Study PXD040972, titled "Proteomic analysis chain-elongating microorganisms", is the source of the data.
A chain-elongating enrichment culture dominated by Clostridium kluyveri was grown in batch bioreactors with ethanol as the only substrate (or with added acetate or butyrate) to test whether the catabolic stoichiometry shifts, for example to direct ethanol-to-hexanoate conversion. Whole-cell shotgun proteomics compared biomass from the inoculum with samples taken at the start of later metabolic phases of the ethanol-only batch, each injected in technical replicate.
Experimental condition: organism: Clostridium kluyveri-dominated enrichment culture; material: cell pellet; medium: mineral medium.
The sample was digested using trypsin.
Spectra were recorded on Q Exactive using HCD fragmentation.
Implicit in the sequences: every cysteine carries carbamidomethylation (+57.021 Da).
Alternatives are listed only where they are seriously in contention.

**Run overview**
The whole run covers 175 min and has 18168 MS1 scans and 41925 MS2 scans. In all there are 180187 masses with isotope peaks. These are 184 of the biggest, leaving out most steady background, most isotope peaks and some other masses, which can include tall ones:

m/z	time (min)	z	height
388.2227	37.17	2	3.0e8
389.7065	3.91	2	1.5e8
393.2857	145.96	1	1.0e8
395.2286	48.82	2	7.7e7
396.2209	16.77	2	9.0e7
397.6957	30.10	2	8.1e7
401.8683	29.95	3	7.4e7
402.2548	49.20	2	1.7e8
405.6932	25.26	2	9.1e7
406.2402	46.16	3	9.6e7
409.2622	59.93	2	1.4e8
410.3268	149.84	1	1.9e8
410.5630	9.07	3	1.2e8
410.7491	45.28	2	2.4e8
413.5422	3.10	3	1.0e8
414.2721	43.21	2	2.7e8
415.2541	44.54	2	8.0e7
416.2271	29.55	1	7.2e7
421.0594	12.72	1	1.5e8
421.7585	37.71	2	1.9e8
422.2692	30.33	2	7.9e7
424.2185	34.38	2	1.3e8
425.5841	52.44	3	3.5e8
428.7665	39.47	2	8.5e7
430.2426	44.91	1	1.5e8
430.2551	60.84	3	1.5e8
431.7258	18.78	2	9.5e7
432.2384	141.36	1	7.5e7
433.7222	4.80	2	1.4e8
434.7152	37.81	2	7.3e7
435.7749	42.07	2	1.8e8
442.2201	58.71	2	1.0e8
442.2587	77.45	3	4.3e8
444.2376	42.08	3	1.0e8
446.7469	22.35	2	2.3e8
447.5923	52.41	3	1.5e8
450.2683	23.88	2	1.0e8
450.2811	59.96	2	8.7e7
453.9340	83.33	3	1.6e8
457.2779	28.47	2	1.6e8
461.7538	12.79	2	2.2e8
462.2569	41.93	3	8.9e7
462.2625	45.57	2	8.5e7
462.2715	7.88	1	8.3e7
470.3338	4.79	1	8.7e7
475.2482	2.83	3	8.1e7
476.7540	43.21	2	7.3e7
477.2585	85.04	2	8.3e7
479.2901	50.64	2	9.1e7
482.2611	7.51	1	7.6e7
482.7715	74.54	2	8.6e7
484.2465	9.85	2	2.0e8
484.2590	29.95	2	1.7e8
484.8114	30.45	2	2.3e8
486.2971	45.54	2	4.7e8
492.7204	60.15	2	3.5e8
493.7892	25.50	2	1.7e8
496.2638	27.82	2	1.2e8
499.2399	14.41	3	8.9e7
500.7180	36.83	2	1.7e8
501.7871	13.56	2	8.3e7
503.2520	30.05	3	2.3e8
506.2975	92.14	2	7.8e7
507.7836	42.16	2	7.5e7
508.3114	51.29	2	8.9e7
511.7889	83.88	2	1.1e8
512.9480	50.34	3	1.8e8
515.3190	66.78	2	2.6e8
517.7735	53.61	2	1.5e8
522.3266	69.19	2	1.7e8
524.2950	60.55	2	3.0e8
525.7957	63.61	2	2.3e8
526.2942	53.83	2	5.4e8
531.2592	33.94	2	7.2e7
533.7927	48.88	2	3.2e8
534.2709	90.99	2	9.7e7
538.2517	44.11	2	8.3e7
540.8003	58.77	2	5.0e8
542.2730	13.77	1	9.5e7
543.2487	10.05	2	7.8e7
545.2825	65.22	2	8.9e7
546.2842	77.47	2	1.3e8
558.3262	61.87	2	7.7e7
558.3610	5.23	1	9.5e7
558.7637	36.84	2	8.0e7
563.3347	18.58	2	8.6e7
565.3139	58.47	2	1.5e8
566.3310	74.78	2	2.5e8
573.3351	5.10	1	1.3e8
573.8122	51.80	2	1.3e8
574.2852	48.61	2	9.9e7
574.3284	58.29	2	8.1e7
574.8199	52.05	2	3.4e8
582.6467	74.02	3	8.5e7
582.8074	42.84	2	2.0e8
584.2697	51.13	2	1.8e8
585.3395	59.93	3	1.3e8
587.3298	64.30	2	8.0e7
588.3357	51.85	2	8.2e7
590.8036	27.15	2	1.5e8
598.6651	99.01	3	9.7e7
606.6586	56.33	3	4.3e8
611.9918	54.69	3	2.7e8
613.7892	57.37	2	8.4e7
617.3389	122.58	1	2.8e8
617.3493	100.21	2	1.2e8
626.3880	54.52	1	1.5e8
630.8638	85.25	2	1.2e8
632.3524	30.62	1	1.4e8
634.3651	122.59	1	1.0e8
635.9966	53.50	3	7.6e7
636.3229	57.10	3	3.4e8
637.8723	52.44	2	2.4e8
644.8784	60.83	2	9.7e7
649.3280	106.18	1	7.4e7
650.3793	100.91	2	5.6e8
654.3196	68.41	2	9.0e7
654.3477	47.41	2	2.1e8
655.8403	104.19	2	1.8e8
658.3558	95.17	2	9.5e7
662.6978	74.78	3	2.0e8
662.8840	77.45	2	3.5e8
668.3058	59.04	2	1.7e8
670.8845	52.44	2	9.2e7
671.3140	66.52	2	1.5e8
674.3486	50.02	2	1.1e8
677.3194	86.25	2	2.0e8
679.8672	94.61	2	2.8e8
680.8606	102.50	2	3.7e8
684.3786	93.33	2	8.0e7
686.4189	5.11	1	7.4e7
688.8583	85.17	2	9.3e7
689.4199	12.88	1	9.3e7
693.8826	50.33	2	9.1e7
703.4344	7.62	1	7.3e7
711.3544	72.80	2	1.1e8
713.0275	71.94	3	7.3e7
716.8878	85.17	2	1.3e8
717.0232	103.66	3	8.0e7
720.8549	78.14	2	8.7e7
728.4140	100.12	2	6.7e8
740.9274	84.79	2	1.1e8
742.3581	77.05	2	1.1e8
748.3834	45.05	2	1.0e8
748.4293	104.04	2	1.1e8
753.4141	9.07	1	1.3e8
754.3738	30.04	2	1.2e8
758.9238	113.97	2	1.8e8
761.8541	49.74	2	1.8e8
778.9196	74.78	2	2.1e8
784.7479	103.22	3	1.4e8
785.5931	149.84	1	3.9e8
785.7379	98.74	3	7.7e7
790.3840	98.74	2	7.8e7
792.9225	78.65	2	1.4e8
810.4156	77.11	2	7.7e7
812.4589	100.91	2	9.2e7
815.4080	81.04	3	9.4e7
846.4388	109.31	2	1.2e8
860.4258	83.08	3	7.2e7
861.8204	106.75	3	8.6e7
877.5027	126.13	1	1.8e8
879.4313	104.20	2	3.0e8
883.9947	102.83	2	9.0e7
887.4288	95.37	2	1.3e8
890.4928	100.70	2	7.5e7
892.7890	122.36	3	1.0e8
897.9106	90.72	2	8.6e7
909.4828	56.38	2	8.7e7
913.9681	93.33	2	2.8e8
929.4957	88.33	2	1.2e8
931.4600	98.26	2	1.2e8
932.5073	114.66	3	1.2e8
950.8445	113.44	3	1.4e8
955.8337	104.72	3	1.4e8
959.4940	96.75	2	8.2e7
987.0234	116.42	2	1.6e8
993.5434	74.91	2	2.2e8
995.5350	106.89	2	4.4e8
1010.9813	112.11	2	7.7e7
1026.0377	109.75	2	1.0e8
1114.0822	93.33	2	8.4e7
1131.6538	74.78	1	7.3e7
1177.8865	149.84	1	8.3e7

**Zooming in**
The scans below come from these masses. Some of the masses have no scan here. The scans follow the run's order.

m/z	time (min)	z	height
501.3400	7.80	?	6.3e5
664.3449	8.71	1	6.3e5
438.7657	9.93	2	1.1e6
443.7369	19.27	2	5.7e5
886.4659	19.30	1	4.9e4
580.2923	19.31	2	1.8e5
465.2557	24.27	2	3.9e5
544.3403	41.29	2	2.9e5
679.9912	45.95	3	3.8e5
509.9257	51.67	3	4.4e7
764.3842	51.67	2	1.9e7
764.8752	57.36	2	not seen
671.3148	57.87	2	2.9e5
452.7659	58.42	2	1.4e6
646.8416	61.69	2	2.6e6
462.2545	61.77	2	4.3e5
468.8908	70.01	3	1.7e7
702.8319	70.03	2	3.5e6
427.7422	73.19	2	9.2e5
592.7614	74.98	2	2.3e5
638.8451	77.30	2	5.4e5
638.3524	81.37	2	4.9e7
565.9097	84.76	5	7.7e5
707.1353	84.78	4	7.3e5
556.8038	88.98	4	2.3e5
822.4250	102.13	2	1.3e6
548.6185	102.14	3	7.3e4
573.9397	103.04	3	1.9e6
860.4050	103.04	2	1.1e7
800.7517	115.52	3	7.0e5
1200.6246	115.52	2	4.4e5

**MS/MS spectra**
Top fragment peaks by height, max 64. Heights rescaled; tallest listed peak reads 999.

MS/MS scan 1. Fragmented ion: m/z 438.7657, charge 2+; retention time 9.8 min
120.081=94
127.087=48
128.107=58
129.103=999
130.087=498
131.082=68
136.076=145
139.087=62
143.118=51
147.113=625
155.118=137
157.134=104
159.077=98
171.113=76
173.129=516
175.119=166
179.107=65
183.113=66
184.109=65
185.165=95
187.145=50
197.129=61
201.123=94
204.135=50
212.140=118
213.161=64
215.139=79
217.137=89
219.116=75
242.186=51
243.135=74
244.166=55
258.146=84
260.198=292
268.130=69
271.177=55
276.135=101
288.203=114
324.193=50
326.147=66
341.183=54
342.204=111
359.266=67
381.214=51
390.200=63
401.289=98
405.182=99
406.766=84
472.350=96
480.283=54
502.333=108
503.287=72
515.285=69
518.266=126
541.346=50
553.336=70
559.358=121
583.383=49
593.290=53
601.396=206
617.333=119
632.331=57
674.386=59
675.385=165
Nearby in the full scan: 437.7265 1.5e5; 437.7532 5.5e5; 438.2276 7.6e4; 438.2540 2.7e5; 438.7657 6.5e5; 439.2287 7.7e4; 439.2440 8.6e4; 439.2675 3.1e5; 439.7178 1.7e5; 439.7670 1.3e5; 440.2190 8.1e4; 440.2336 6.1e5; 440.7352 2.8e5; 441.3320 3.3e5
Ranked matches:
  M[Oxidation]KEIVLK (prob. 0.80)
Matched peaks: y1 147.113, y2 260.198, y3 359.266, y4 472.350, y5 601.396, b2 276.135, b3 405.182, b4 518.266, b5 617.333, y1-H2O 129.103, y1-NH3 130.087, y2-H2O 242.186, y5-H2O 583.383, b2-CH4SO 212.140, b3-CH4SO 341.183, b5-CH4SO 553.336, precursor-CH4SO²⁺ 406.766, internal-EIV-H2O 324.193, internal-EIV 342.204

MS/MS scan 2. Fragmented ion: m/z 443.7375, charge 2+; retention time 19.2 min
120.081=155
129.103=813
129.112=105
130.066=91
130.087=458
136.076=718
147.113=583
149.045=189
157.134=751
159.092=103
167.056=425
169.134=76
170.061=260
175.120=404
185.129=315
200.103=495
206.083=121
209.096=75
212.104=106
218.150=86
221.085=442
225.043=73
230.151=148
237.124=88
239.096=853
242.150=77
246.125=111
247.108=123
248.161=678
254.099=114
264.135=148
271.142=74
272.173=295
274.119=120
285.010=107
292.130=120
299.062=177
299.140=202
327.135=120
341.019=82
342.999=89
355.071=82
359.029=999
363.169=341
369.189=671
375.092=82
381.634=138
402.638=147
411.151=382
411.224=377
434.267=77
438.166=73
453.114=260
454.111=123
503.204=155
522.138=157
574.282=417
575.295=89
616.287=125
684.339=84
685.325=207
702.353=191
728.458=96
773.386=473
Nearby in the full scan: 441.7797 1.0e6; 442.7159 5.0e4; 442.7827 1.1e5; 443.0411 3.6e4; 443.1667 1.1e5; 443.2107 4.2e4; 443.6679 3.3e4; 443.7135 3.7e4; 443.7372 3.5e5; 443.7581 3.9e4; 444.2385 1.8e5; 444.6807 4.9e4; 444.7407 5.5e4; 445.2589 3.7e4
Ranked matches:
  IAQYYTK (prob. 0.95)
Matched peaks: y1 147.113, y2 248.161, y3 411.224, y5 702.353, y6 773.386, b2 185.129, y1-H2O 129.103, y1-NH3 130.087, y2-H2O 230.151, y5-H2O 684.339, y5-NH3 685.325, a2 157.134, internal-AQY 363.169, imm(Y) 136.076

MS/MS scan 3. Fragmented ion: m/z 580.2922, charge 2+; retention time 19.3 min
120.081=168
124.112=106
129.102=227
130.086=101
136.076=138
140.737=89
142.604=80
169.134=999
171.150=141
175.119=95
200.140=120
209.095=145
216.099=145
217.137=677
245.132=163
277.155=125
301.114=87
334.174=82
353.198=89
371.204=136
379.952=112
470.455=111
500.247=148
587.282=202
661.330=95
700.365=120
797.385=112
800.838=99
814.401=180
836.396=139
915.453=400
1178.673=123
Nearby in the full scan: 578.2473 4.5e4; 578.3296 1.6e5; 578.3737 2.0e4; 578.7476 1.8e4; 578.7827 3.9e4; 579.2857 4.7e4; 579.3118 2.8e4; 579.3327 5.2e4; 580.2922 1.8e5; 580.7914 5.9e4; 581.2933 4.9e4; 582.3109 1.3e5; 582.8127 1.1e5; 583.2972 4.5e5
Ranked matches:
  LMTNLSEHSK (prob. 0.99)
Matched peaks: y3 371.204, y4 500.247, y5 587.282, y6 700.365, y7 814.401, y8 915.453, b2 245.132, y1-H2O 129.102, y1-NH3 130.086, y7-NH3 797.385, a2 217.137, internal-TN 216.099

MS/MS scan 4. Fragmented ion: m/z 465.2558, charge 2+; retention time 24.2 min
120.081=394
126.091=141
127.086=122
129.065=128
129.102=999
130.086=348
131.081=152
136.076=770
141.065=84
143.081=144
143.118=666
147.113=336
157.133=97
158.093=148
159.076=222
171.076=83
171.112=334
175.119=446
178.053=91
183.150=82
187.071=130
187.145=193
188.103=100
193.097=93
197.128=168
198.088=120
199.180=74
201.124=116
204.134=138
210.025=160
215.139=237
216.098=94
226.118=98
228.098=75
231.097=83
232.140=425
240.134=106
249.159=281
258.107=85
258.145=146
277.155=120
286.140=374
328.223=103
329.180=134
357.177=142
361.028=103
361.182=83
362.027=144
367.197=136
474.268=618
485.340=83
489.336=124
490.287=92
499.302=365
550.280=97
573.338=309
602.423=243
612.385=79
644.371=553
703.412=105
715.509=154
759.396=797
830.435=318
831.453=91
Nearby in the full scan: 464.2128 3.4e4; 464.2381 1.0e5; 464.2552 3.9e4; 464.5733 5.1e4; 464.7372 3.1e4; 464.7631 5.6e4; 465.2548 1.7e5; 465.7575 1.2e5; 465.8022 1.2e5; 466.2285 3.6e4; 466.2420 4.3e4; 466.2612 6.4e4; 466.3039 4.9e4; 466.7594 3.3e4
Ranked matches:
  VADAVIEGR (prob. 0.99)
Matched peaks: y1 175.119, y2 232.140, y3 361.182, y4 474.268, y5 573.338, y6 644.371, y7 759.396, y8 830.435, b2 171.112, b3 286.140, b4 357.177, y1-NH3 158.093, a2 143.118, a3 258.145, a4 329.180, internal-ADA 258.107

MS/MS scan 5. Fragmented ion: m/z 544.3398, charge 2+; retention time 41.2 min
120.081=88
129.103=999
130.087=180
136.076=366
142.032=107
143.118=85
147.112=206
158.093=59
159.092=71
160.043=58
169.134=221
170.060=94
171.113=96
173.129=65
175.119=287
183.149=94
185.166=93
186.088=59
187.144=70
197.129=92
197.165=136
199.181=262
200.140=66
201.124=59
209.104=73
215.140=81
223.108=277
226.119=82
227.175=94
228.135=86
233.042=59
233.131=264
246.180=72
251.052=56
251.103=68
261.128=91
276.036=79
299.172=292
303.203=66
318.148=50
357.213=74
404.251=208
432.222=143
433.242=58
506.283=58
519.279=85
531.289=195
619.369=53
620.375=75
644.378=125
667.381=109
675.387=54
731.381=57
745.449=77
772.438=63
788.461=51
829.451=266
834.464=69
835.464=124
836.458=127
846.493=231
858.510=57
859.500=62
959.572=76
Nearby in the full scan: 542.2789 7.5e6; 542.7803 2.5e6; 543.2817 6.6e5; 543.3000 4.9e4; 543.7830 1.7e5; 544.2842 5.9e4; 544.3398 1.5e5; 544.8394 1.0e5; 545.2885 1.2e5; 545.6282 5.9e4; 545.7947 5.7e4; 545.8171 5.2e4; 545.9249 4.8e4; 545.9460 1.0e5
Ranked matches:
  KITLIDTGVK (prob. 0.99)
Matched peaks: y1 147.112, y2 246.180, y3 303.203, y4 404.251, y5 519.279, y7 745.449, y8 846.493, y9 959.572, y1-H2O 129.103, y1-NH3 130.087, y8-NH3 829.451

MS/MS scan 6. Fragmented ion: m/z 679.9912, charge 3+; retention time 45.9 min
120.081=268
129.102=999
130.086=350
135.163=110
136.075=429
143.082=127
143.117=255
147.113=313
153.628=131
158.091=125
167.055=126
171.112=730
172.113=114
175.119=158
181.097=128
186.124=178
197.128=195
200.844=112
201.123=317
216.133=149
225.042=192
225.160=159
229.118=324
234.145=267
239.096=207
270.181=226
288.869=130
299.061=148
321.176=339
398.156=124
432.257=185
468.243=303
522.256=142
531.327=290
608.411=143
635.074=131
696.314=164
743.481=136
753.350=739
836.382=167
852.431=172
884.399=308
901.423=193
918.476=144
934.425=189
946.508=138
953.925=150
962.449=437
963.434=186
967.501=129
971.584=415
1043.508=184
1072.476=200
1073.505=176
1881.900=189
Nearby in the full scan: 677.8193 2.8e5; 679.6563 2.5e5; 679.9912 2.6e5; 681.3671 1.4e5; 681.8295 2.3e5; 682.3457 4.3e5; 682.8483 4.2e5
Ranked matches:
  IGVETDRDNANVGNNFSSK at M+1 (prob. 0.98)
Matched peaks: y1 147.113, y2 234.145, y3 321.176, y4 468.243, y7 753.350, y8 852.431, y16²⁺ 884.399, y18²⁺ 962.449, b2 171.112, b3 270.181, y1-H2O 129.102, y1-NH3 130.086, y2-H2O 216.133, y18-NH3²⁺ 953.925, a2 143.117, imm(F) 120.081

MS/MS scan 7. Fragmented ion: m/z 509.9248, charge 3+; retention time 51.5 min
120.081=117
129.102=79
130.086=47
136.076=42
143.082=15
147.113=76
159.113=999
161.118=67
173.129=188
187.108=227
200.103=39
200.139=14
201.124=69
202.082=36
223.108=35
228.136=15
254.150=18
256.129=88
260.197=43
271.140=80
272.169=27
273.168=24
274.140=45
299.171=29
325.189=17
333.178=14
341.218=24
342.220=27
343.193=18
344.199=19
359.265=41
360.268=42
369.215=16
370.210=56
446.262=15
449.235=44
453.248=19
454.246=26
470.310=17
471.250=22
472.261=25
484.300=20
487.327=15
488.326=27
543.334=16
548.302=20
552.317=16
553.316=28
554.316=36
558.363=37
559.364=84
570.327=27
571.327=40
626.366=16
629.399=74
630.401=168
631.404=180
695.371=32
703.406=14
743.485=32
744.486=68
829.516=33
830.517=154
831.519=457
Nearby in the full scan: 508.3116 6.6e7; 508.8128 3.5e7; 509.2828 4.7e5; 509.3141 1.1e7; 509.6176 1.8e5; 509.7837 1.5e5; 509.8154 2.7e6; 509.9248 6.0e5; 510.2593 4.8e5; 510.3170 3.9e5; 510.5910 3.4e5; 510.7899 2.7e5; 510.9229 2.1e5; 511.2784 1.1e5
Ranked matches:
  YIHGNTFFVSGGTK (prob. 0.90)
Matched peaks: y1 147.113, y5 449.235, y6 548.302, y7 695.371, y1-H2O 129.102, y1-NH3 130.086, y4-H2O 344.199, imm(F) 120.081, imm(Y) 136.076

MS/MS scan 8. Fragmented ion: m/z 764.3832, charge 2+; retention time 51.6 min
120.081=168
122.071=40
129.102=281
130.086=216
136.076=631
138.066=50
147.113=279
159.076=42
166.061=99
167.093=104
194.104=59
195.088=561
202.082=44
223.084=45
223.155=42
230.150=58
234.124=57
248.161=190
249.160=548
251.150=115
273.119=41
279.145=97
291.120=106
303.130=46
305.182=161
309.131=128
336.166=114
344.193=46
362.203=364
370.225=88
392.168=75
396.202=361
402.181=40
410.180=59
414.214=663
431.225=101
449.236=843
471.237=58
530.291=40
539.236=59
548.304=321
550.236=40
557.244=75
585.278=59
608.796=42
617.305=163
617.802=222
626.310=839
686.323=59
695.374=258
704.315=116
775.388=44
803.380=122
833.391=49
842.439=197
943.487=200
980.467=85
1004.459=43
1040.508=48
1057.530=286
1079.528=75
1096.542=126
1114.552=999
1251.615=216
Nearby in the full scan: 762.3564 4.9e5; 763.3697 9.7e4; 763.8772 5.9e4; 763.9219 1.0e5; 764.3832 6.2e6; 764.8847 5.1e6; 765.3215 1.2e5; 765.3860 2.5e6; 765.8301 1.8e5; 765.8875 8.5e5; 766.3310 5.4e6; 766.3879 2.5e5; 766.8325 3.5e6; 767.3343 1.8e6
Same neutral mass as scan 7, in a different charge state and at about the same time. The peaks in common include scan 7's y1, y5, y6 and y7.
Ranked matches:
  YIHGNTFFVSGGTK (prob. 0.99)
Matched peaks: y1 147.113, y2 248.161, y3 305.182, y4 362.203, y5 449.236, y6 548.304, y7 695.374, y8 842.439, y9 943.487, y10 1057.530, y11 1114.552, y12 1251.615, y12²⁺ 626.310, b3 414.214, b4 471.237, b5 585.278, b6 686.323, b7 833.391, b8 980.467, b9 1079.528, y1-H2O 129.102, y1-NH3 130.086, y2-H2O 230.150, y4-H2O 344.193, y5-H2O 431.225, y6-H2O 530.291, y10-NH3 1040.508, y11-H2O 1096.542, y12-H2O²⁺ 617.305, y12-NH3²⁺ 617.802, b3-H2O 396.202, a2 249.160, internal-GT 159.076, internal-HG-CO 167.093, internal-HG 195.088, internal-SGG 202.082, internal-IH-CO 223.155, internal-IH 251.150, internal-GNT 273.119, internal-SGGT 303.130, internal-HGN 309.131, internal-HGNT 410.180, imm(F) 120.081, imm(Y) 136.076

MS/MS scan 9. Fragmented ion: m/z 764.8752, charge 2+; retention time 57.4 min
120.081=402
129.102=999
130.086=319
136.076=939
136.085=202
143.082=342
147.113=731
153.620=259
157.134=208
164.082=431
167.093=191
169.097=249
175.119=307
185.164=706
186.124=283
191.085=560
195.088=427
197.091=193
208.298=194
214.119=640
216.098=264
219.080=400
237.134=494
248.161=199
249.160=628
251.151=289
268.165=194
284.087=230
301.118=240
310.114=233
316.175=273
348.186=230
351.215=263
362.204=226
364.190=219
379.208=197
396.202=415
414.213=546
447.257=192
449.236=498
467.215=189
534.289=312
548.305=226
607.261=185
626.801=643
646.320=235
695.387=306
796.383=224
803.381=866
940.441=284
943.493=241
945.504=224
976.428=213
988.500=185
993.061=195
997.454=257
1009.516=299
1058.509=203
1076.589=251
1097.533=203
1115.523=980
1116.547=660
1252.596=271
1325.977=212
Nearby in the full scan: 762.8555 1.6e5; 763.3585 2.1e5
Compared with scan 7, the neutral mass is about 0.98 Da heavier. The peaks in common include that scan's y1, y5 and y6.
Ranked matches:
  YIHGN[Deamidated]TFFVSGGTK (prob. 0.98)
Matched peaks: y1 147.113, y2 248.161, y4 362.204, y5 449.236, y6 548.305, y7²⁺ 348.186, y9 943.493, y10 1058.509, y11 1115.523, y12 1252.596, y12²⁺ 626.801, b3 414.213, y1-H2O 129.102, y1-NH3 130.086, y11-H2O 1097.533, b3-H2O 396.202, a2 249.160, internal-GGT 216.098, internal-HGN[Deamidated] 310.114, imm(F) 120.081, imm(Y) 136.076

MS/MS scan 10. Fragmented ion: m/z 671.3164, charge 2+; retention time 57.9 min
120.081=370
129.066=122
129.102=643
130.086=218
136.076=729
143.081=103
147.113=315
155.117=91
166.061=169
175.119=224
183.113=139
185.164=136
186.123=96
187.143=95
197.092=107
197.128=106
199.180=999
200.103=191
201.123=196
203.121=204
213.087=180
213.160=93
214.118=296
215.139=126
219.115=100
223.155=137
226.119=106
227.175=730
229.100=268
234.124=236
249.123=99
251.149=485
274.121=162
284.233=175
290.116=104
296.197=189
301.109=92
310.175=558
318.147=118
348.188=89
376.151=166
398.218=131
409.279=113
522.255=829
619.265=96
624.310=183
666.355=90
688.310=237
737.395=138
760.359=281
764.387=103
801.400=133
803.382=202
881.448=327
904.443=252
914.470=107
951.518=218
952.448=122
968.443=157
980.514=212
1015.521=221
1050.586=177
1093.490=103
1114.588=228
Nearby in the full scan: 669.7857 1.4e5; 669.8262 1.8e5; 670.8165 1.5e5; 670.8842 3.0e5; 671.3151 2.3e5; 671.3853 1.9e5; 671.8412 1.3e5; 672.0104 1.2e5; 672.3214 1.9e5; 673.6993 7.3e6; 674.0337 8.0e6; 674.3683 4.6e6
Ranked matches:
  AAMVGM[Oxidation]LEPDYK at M+1 (prob. 0.90)
  AAM[Oxidation]VGMLEPDYK at M+1 (prob. 0.10)
Localization is not certain.
Matched peaks, assuming the first: y1 147.113, y2 310.175, y4 522.255, y6 764.387, y8 968.443, b2 143.081, b3 274.121, y1-H2O 129.102, y1-NH3 130.086, y8-CH4SO 904.443, internal-GM[Oxidation]L 318.147, internal-PDY 376.151, imm(Y) 136.076

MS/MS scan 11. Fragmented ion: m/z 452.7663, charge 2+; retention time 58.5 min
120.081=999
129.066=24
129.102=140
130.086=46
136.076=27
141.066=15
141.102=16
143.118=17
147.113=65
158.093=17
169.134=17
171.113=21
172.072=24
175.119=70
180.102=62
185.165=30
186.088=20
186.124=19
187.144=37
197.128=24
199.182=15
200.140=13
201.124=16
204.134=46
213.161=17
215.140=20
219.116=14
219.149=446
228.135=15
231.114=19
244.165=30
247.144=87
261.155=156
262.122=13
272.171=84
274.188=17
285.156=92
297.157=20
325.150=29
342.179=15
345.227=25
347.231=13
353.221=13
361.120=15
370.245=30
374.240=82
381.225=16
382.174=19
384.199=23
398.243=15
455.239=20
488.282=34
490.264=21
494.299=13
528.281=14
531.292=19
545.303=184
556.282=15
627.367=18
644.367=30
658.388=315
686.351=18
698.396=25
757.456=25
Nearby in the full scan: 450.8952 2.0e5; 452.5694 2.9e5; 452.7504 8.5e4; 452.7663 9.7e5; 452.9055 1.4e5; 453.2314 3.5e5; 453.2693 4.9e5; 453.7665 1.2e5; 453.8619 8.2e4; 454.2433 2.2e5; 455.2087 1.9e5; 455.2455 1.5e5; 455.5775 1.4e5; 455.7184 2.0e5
Ranked matches:
  FVIGNLGGK (prob. 0.99)
Matched peaks: y1 147.113, y2 204.134, y3 261.155, y4 374.240, y5 488.282, y6 545.303, y7 658.388, y8 757.456, b2 247.144, b5 531.292, y1-H2O 129.102, y1-NH3 130.086, y2-H2O 186.124, y6-NH3 528.281, a2 219.149, internal-IG-CO 143.118, internal-IG 171.113, internal-GN 172.072, internal-VI-CO 185.165, internal-NL-CO 200.140, internal-VI 213.161, internal-NL 228.135, internal-IGN 285.156, internal-GNLG 342.179, internal-IGNL 398.243, imm(F) 120.081

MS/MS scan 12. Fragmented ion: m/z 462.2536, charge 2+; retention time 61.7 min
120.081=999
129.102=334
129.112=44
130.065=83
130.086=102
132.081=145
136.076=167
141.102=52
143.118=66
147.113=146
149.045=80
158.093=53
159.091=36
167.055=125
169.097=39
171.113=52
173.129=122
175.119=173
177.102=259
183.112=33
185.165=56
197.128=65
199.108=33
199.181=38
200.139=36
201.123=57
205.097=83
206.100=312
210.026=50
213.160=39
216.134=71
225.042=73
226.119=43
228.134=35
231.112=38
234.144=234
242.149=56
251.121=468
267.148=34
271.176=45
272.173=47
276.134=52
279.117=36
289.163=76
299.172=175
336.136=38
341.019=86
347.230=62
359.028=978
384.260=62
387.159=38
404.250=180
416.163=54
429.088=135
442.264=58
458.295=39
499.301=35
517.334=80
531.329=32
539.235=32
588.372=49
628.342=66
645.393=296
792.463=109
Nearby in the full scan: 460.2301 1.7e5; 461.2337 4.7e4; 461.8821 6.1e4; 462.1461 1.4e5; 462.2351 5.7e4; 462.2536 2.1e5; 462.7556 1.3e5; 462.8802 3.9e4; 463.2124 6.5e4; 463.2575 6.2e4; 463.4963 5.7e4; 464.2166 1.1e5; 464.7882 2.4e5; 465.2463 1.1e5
Ranked matches:
  MFGAIGISK (prob. 0.99)
Matched peaks: y1 147.113, y2 234.144, y3 347.230, y4 404.250, y5 517.334, y6 588.372, y7 645.393, y8 792.463, b2 279.117, b3 336.136, y1-H2O 129.102, y1-NH3 130.086, y2-H2O 216.134, a2 251.121, internal-GAI 242.149, internal-FGA 276.134, internal-GAIG 299.172, imm(F) 120.081

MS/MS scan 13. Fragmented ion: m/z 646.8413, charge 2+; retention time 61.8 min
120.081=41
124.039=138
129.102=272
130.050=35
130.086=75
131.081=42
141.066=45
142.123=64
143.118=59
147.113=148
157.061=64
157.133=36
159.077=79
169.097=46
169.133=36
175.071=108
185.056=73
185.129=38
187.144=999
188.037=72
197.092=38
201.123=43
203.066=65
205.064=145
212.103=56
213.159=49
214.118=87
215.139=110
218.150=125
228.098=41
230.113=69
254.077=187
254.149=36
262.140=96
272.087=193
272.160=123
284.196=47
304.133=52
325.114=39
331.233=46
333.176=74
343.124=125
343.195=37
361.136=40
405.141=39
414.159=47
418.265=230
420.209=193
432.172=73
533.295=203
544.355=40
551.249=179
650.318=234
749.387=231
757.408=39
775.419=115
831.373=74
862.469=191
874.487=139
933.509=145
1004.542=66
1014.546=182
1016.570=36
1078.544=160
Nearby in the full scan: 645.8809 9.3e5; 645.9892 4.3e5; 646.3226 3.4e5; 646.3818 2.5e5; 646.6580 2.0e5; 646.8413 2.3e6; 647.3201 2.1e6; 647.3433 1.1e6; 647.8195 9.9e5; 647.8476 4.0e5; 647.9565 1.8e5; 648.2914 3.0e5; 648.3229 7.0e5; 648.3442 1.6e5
Ranked matches:
  TIGM[Oxidation]VELN[Deamidated]SIAK (prob. 0.99)
Matched peaks: y1 147.113, y2 218.150, y3 331.233, y4 418.265, y5 533.295, y7 775.419, y8 874.487, y10 1078.544, b2 215.139, b3 272.160, y1-H2O 129.102, y1-NH3 130.086, y2-NH3 201.123, y7-H2O 757.408, y10-CH4SO 1014.546, b3-H2O 254.149, a2 187.144, internal-GM[Oxidation]V 304.133

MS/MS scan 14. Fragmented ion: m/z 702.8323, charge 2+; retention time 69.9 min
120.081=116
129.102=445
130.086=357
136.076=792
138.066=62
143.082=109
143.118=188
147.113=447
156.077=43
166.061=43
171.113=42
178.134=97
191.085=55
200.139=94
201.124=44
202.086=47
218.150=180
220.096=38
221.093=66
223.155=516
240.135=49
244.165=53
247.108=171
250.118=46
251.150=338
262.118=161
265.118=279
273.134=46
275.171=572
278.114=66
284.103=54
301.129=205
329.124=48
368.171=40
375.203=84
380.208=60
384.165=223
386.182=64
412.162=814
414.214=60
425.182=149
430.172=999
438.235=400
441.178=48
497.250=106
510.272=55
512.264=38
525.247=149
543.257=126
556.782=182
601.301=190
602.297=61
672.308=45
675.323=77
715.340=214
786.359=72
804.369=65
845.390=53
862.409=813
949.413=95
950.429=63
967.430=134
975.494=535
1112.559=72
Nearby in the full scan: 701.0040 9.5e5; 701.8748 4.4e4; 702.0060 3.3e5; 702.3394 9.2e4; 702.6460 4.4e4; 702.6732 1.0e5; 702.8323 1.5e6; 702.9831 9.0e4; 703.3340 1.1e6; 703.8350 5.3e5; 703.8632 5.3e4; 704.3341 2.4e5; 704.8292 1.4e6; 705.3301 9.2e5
Ranked matches:
  EYHIFNYYGAK (prob. 0.99)
Matched peaks: y1 147.113, y2 218.150, y3 275.171, y4 438.235, y5 601.301, y6 715.340, y7 862.409, y8 975.494, y9 1112.559, y9²⁺ 556.782, b3 430.172, b4 543.257, b6 804.369, b7 967.430, y1-H2O 129.102, y1-NH3 130.086, y2-H2O 200.139, y2-NH3 201.124, y7-NH3 845.390, b3-H2O 412.162, b4-H2O 525.247, b5-H2O 672.308, b6-H2O 786.359, b7-H2O 949.413, a2 265.118, internal-YG 221.093, internal-HI-CO 223.155, internal-NY-CO 250.118, internal-HI 251.150, internal-FN 262.118, internal-YH-CO 273.134, internal-NY 278.114, internal-YH 301.129, internal-IFN 375.203, internal-YHI 414.214, internal-FNY 425.182, internal-NYY 441.178, internal-HIFN 512.264, imm(F) 120.081, imm(Y) 136.076

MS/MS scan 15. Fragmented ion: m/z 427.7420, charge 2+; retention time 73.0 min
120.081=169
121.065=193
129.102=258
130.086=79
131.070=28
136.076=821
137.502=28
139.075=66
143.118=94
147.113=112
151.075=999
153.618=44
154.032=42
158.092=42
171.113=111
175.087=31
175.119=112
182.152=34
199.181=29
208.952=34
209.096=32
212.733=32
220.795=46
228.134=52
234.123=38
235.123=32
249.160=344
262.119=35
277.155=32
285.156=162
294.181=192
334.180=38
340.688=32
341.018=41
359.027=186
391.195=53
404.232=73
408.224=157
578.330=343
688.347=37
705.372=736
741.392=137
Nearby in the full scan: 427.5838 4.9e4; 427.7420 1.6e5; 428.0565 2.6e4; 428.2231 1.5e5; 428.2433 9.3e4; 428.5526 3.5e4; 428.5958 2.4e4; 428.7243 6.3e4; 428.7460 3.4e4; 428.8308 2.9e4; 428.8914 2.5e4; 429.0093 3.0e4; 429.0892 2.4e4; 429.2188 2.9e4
Ranked matches:
  LYGLNFK (prob. 0.99)
Matched peaks: y1 147.113, y2 294.181, y3 408.224, y5 578.330, y6 741.392, b2 277.155, b3 334.180, y1-H2O 129.102, y1-NH3 130.086, y3-NH3 391.195, a2 249.160, internal-GL-CO 143.118, internal-GL 171.113, internal-LN 228.134, internal-NF-CO 234.123, internal-NF 262.119, internal-GLN 285.156, imm(F) 120.081, imm(Y) 136.076

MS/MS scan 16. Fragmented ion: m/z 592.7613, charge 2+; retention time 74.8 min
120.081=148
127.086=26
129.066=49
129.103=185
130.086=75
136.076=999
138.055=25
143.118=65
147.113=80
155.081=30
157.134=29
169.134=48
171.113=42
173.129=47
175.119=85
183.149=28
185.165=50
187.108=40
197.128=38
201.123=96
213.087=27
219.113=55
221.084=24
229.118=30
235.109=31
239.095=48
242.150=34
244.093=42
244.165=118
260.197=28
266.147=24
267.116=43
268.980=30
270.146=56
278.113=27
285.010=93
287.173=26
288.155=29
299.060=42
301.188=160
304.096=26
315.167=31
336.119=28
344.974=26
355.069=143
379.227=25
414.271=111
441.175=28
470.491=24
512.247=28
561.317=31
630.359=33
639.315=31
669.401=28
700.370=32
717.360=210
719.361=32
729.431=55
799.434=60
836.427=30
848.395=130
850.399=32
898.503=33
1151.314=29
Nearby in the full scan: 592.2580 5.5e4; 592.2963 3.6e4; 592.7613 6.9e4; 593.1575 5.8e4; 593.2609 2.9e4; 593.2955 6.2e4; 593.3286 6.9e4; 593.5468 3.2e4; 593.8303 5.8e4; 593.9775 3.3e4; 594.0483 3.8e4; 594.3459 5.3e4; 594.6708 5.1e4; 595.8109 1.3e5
Ranked matches:
  DGYMGMDIGPK at M+1 (prob. 0.99)
Matched peaks: y1 147.113, y2 244.165, y3 301.188, y4 414.271, y7 717.360, y8 848.395, b3 336.119, y1-H2O 129.103, y1-NH3 130.086, internal-GP-CO 127.086, internal-IG-CO 143.118, internal-GP 155.081, internal-IG 171.113, internal-DI-CO 201.123, internal-DI 229.118, internal-GMD 304.096, imm(Y) 136.076

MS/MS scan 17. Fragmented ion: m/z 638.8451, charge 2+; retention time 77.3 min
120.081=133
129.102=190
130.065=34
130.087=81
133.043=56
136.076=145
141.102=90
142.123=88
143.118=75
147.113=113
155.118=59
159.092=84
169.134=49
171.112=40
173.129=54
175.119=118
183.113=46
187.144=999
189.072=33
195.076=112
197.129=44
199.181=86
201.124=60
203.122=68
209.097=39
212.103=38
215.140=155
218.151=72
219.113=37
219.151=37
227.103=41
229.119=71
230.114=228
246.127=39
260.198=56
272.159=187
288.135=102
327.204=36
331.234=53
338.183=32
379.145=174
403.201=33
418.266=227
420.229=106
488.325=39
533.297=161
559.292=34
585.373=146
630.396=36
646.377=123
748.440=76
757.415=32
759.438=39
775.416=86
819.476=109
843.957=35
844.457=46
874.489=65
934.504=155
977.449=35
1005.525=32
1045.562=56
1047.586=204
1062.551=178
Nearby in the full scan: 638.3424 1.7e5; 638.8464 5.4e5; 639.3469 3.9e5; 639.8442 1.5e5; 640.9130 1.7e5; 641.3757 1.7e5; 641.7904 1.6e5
Compared with scan 13, this peptide measures about 15.99 Da lighter. The peaks in common include scan 13's b3, y1, y2, y3, y4, y5, y7 and y8. Moved by the same mass: scan 13's y10 to 1062.551.
Ranked matches:
  TIGMVELN[Deamidated]SIAK (prob. 0.99)
Matched peaks: y1 147.113, y2 218.151, y3 331.234, y4 418.266, y5 533.297, y6 646.377, y7 775.416, y8 874.489, y9 1005.525, y10 1062.551, b2 215.140, b3 272.159, b4 403.201, y1-H2O 129.102, y1-NH3 130.087, y2-NH3 201.124, y7-H2O 757.415, b2-H2O 197.129, a2 187.144, internal-IG-CO 143.118, internal-IG 171.112, internal-VE 229.119, internal-GMV 288.135

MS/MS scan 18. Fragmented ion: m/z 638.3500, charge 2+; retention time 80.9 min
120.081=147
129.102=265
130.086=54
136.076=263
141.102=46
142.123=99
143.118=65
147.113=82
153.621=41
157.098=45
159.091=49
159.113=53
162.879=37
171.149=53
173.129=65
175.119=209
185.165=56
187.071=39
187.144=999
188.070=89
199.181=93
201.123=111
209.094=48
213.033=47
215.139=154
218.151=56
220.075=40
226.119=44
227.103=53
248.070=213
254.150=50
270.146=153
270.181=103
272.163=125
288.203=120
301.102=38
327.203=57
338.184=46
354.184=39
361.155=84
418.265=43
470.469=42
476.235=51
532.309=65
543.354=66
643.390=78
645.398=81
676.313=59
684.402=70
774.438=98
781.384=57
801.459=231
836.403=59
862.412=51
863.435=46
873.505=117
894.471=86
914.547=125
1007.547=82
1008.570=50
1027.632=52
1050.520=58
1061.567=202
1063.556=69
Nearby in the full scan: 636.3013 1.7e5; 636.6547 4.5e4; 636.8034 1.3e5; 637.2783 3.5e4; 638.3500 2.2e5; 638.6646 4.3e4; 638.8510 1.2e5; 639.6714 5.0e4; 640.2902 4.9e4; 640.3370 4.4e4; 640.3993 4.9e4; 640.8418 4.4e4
Relative to scan 17, this peptide measures about 0.99 Da lighter. Shared peaks include scan 17's b2, b3, y1, y2 and y4. Moved by the same mass: that scan's y5 to 532.309, y6 to 645.398, y7 to 774.438, y8 to 873.505, y10 to 1061.567.
Ranked matches:
  TIGMVELNSIAK (prob. 0.99)
Matched peaks: y1 147.113, y2 218.151, y4 418.265, y5 532.309, y6 645.398, y7 774.438, y8 873.505, y10 1061.567, b2 215.139, b3 272.163, y1-H2O 129.102, y1-NH3 130.086, y2-NH3 201.123, b3-H2O 254.150, a2 187.144

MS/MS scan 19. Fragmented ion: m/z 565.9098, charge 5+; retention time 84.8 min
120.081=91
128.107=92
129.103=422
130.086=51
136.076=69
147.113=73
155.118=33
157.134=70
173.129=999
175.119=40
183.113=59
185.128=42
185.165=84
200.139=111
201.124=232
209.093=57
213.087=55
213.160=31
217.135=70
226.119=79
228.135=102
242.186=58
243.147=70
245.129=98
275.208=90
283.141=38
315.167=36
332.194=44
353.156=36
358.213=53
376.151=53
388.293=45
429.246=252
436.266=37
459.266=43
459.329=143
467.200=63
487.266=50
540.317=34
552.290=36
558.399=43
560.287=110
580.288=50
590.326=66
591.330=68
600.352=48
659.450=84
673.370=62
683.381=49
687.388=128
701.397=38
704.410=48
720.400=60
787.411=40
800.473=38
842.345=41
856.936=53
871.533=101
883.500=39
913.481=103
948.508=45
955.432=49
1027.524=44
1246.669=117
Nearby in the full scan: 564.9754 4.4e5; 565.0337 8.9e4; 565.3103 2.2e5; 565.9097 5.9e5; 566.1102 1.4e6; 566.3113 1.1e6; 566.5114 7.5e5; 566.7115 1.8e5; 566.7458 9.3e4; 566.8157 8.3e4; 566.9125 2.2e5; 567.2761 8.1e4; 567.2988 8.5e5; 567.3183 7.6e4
Ranked matches:
  SINKPFITVLNSQHPYDPDTVALKK (prob. 0.99)
Matched peaks: y1 147.113, y2 275.208, y3 388.293, y4 459.329, y5 558.399, y6 659.450, y8 871.533, y8²⁺ 436.266, y11 1246.669, y15²⁺ 856.936, y16²⁺ 913.481, b2 201.124, b3 315.167, b5 540.317, b6 687.388, b7 800.473, y1-H2O 129.103, y1-NH3 130.086, b2-H2O 183.113, b8-H2O 883.500, a2 173.129, internal-AL-CO 157.134, internal-AL 185.128, internal-VL-CO 185.165, internal-IN-CO 200.139, internal-DP 213.087, internal-VL 213.160, internal-PF-CO 217.135, internal-IN 228.135, internal-LK 242.186, internal-NK 243.147, internal-PF 245.129, internal-SQH 353.156, internal-PFI 358.213, internal-PYD 376.151, internal-NSQH 467.200, internal-NKPF 487.266, imm(F) 120.081, imm(Y) 136.076

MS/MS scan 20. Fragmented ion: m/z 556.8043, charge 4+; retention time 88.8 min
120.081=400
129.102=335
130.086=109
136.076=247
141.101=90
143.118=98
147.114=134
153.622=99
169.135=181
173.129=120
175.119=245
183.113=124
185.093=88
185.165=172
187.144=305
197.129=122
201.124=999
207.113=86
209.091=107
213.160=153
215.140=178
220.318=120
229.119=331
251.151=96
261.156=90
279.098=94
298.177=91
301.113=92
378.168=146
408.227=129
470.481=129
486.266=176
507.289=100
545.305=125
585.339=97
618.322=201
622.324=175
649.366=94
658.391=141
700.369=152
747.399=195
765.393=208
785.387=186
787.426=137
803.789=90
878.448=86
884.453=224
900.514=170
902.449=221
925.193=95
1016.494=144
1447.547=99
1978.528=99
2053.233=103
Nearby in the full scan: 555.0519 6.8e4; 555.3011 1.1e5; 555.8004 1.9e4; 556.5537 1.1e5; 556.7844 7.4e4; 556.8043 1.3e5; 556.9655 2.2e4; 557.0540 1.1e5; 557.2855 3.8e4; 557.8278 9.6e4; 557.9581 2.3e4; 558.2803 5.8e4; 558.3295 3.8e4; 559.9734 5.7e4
Ranked matches:
  SKGNVVDPVVLVNHFGTDAVR at M+1 (prob. 0.90)
Matched peaks: y1 175.119, y6 618.322, y7 765.393, y8 902.449, y9 1016.494, b5 486.266, b6 585.339, b7 700.369, imm(F) 120.081

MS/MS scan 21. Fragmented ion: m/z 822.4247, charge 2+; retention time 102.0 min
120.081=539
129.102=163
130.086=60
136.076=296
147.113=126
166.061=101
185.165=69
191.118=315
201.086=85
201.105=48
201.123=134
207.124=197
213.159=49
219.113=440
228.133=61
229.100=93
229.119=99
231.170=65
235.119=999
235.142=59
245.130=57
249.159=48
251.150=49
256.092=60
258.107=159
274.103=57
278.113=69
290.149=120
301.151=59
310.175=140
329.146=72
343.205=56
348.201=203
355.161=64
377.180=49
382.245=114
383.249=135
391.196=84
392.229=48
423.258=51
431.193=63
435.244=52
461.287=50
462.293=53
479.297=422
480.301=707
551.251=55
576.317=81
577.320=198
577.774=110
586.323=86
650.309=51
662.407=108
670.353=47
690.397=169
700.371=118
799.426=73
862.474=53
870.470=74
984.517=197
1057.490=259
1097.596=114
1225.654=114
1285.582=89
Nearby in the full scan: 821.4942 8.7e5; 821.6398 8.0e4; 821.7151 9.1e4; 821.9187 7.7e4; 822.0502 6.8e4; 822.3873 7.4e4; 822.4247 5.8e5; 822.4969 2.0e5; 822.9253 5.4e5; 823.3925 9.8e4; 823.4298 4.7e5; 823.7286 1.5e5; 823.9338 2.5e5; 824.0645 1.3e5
Ranked matches:
  AFAEGAINAVNYIYK (prob. 0.99)
Matched peaks: y1 147.113, y2 310.175, y3 423.258, y4 586.323, y5 700.371, y6 799.426, y7 870.470, y8 984.517, y9 1097.596, y11 1225.654, b2 219.113, b3 290.149, y1-H2O 129.102, y1-NH3 130.086, a2 191.118, internal-AEG 258.107, internal-AEGA 329.146, internal-VNY 377.180, internal-NYI 391.196, imm(F) 120.081, imm(Y) 136.076

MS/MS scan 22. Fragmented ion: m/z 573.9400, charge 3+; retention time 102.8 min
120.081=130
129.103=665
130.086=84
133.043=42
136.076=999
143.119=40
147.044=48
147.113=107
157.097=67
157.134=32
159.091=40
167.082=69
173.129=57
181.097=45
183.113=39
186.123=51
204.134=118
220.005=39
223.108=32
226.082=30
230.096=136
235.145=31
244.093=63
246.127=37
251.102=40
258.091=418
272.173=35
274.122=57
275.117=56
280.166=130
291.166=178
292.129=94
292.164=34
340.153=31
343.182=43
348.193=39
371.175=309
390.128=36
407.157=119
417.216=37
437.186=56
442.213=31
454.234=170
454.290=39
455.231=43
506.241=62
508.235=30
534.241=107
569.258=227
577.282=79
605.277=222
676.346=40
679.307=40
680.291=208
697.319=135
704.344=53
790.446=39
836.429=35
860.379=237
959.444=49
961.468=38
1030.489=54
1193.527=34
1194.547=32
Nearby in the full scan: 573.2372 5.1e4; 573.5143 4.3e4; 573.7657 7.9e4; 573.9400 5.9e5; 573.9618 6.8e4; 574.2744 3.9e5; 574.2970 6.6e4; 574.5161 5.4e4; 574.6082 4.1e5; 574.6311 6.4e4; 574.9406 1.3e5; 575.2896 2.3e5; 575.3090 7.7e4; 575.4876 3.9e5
Ranked matches:
  GVPCLYAVYQDYSGK (prob. 0.99)
Matched peaks: y1 147.113, y2 204.134, y3 291.166, y4 454.234, y5 569.258, y6 697.319, y7 860.379, y8 959.444, y9 1030.489, b2 157.097, y1-NH3 130.086, y2-H2O 186.123, y6-H2O 679.307, y6-NH3 680.291, y6-H2O²⁺ 340.153, a2 129.103, internal-YS-CO 223.108, internal-PC-CO 230.096, internal-QD 244.093, internal-CL-CO 246.127, internal-YS 251.102, internal-PC 258.091, internal-CL 274.122, internal-YQ 292.129, internal-LYA 348.193, internal-PCL 371.175, internal-YQD 407.157, internal-CLY 437.186, internal-PCLY 534.241, internal-PCLYA 605.277, internal-PCLYAV 704.344, imm(C(cam)) 133.043, imm(Y) 136.076

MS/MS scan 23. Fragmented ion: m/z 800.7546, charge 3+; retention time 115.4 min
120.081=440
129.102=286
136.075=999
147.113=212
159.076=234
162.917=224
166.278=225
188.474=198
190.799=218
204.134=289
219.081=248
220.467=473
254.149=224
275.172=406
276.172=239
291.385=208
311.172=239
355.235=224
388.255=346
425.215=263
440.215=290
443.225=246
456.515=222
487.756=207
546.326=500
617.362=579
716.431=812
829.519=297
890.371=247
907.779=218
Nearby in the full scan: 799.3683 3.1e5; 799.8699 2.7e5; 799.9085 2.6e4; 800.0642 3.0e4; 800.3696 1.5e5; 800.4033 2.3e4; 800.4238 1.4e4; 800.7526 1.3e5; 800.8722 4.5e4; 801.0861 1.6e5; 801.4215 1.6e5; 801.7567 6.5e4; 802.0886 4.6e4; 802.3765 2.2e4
Ranked matches:
  VANASPATPDNLYADALVASALAGK (prob. 0.90)
Matched peaks: y1 147.113, y2 204.134, y3 275.172, y4 388.255, y6 546.326, y7 617.362, y8 716.431, y9 829.519, b5 443.225, y1-H2O 129.102, b5-H2O 425.215, internal-AS 159.076, internal-ALVA 355.235, internal-PDNL 440.215, imm(Y) 136.075

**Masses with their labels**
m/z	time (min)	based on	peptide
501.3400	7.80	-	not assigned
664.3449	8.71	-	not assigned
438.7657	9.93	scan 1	M[Oxidation]KEIVLK (uncertain)
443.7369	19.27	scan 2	IAQYYTK
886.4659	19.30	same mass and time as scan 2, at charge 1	IAQYYTK
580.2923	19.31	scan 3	LMTNLSEHSK
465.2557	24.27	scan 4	VADAVIEGR
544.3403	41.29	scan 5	KITLIDTGVK
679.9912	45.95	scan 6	IGVETDRDNANVGNNFSSK at M+1
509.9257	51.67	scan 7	YIHGNTFFVSGGTK
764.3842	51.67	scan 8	YIHGNTFFVSGGTK
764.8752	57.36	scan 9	YIHGN[Deamidated]TFFVSGGTK
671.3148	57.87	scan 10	AAMVGM[Oxidation]LEPDYK at M+1 (site uncertain)
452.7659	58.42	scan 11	FVIGNLGGK
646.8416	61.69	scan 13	TIGM[Oxidation]VELN[Deamidated]SIAK
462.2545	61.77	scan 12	MFGAIGISK
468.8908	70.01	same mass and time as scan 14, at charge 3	EYHIFNYYGAK
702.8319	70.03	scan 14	EYHIFNYYGAK
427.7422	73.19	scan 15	LYGLNFK
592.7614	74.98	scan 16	DGYMGMDIGPK at M+1
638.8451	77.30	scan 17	TIGMVELN[Deamidated]SIAK
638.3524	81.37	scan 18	TIGMVELNSIAK
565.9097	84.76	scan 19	SINKPFITVLNSQHPYDPDTVALKK
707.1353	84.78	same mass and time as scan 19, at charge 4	SINKPFITVLNSQHPYDPDTVALKK
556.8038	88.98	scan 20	SKGNVVDPVVLVNHFGTDAVR at M+1
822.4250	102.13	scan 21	AFAEGAINAVNYIYK
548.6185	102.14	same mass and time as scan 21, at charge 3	AFAEGAINAVNYIYK
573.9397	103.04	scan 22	GVPCLYAVYQDYSGK
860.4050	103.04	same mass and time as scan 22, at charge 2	GVPCLYAVYQDYSGK
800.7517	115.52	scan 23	VANASPATPDNLYADALVASALAGK
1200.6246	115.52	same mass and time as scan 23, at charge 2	VANASPATPDNLYADALVASALAGK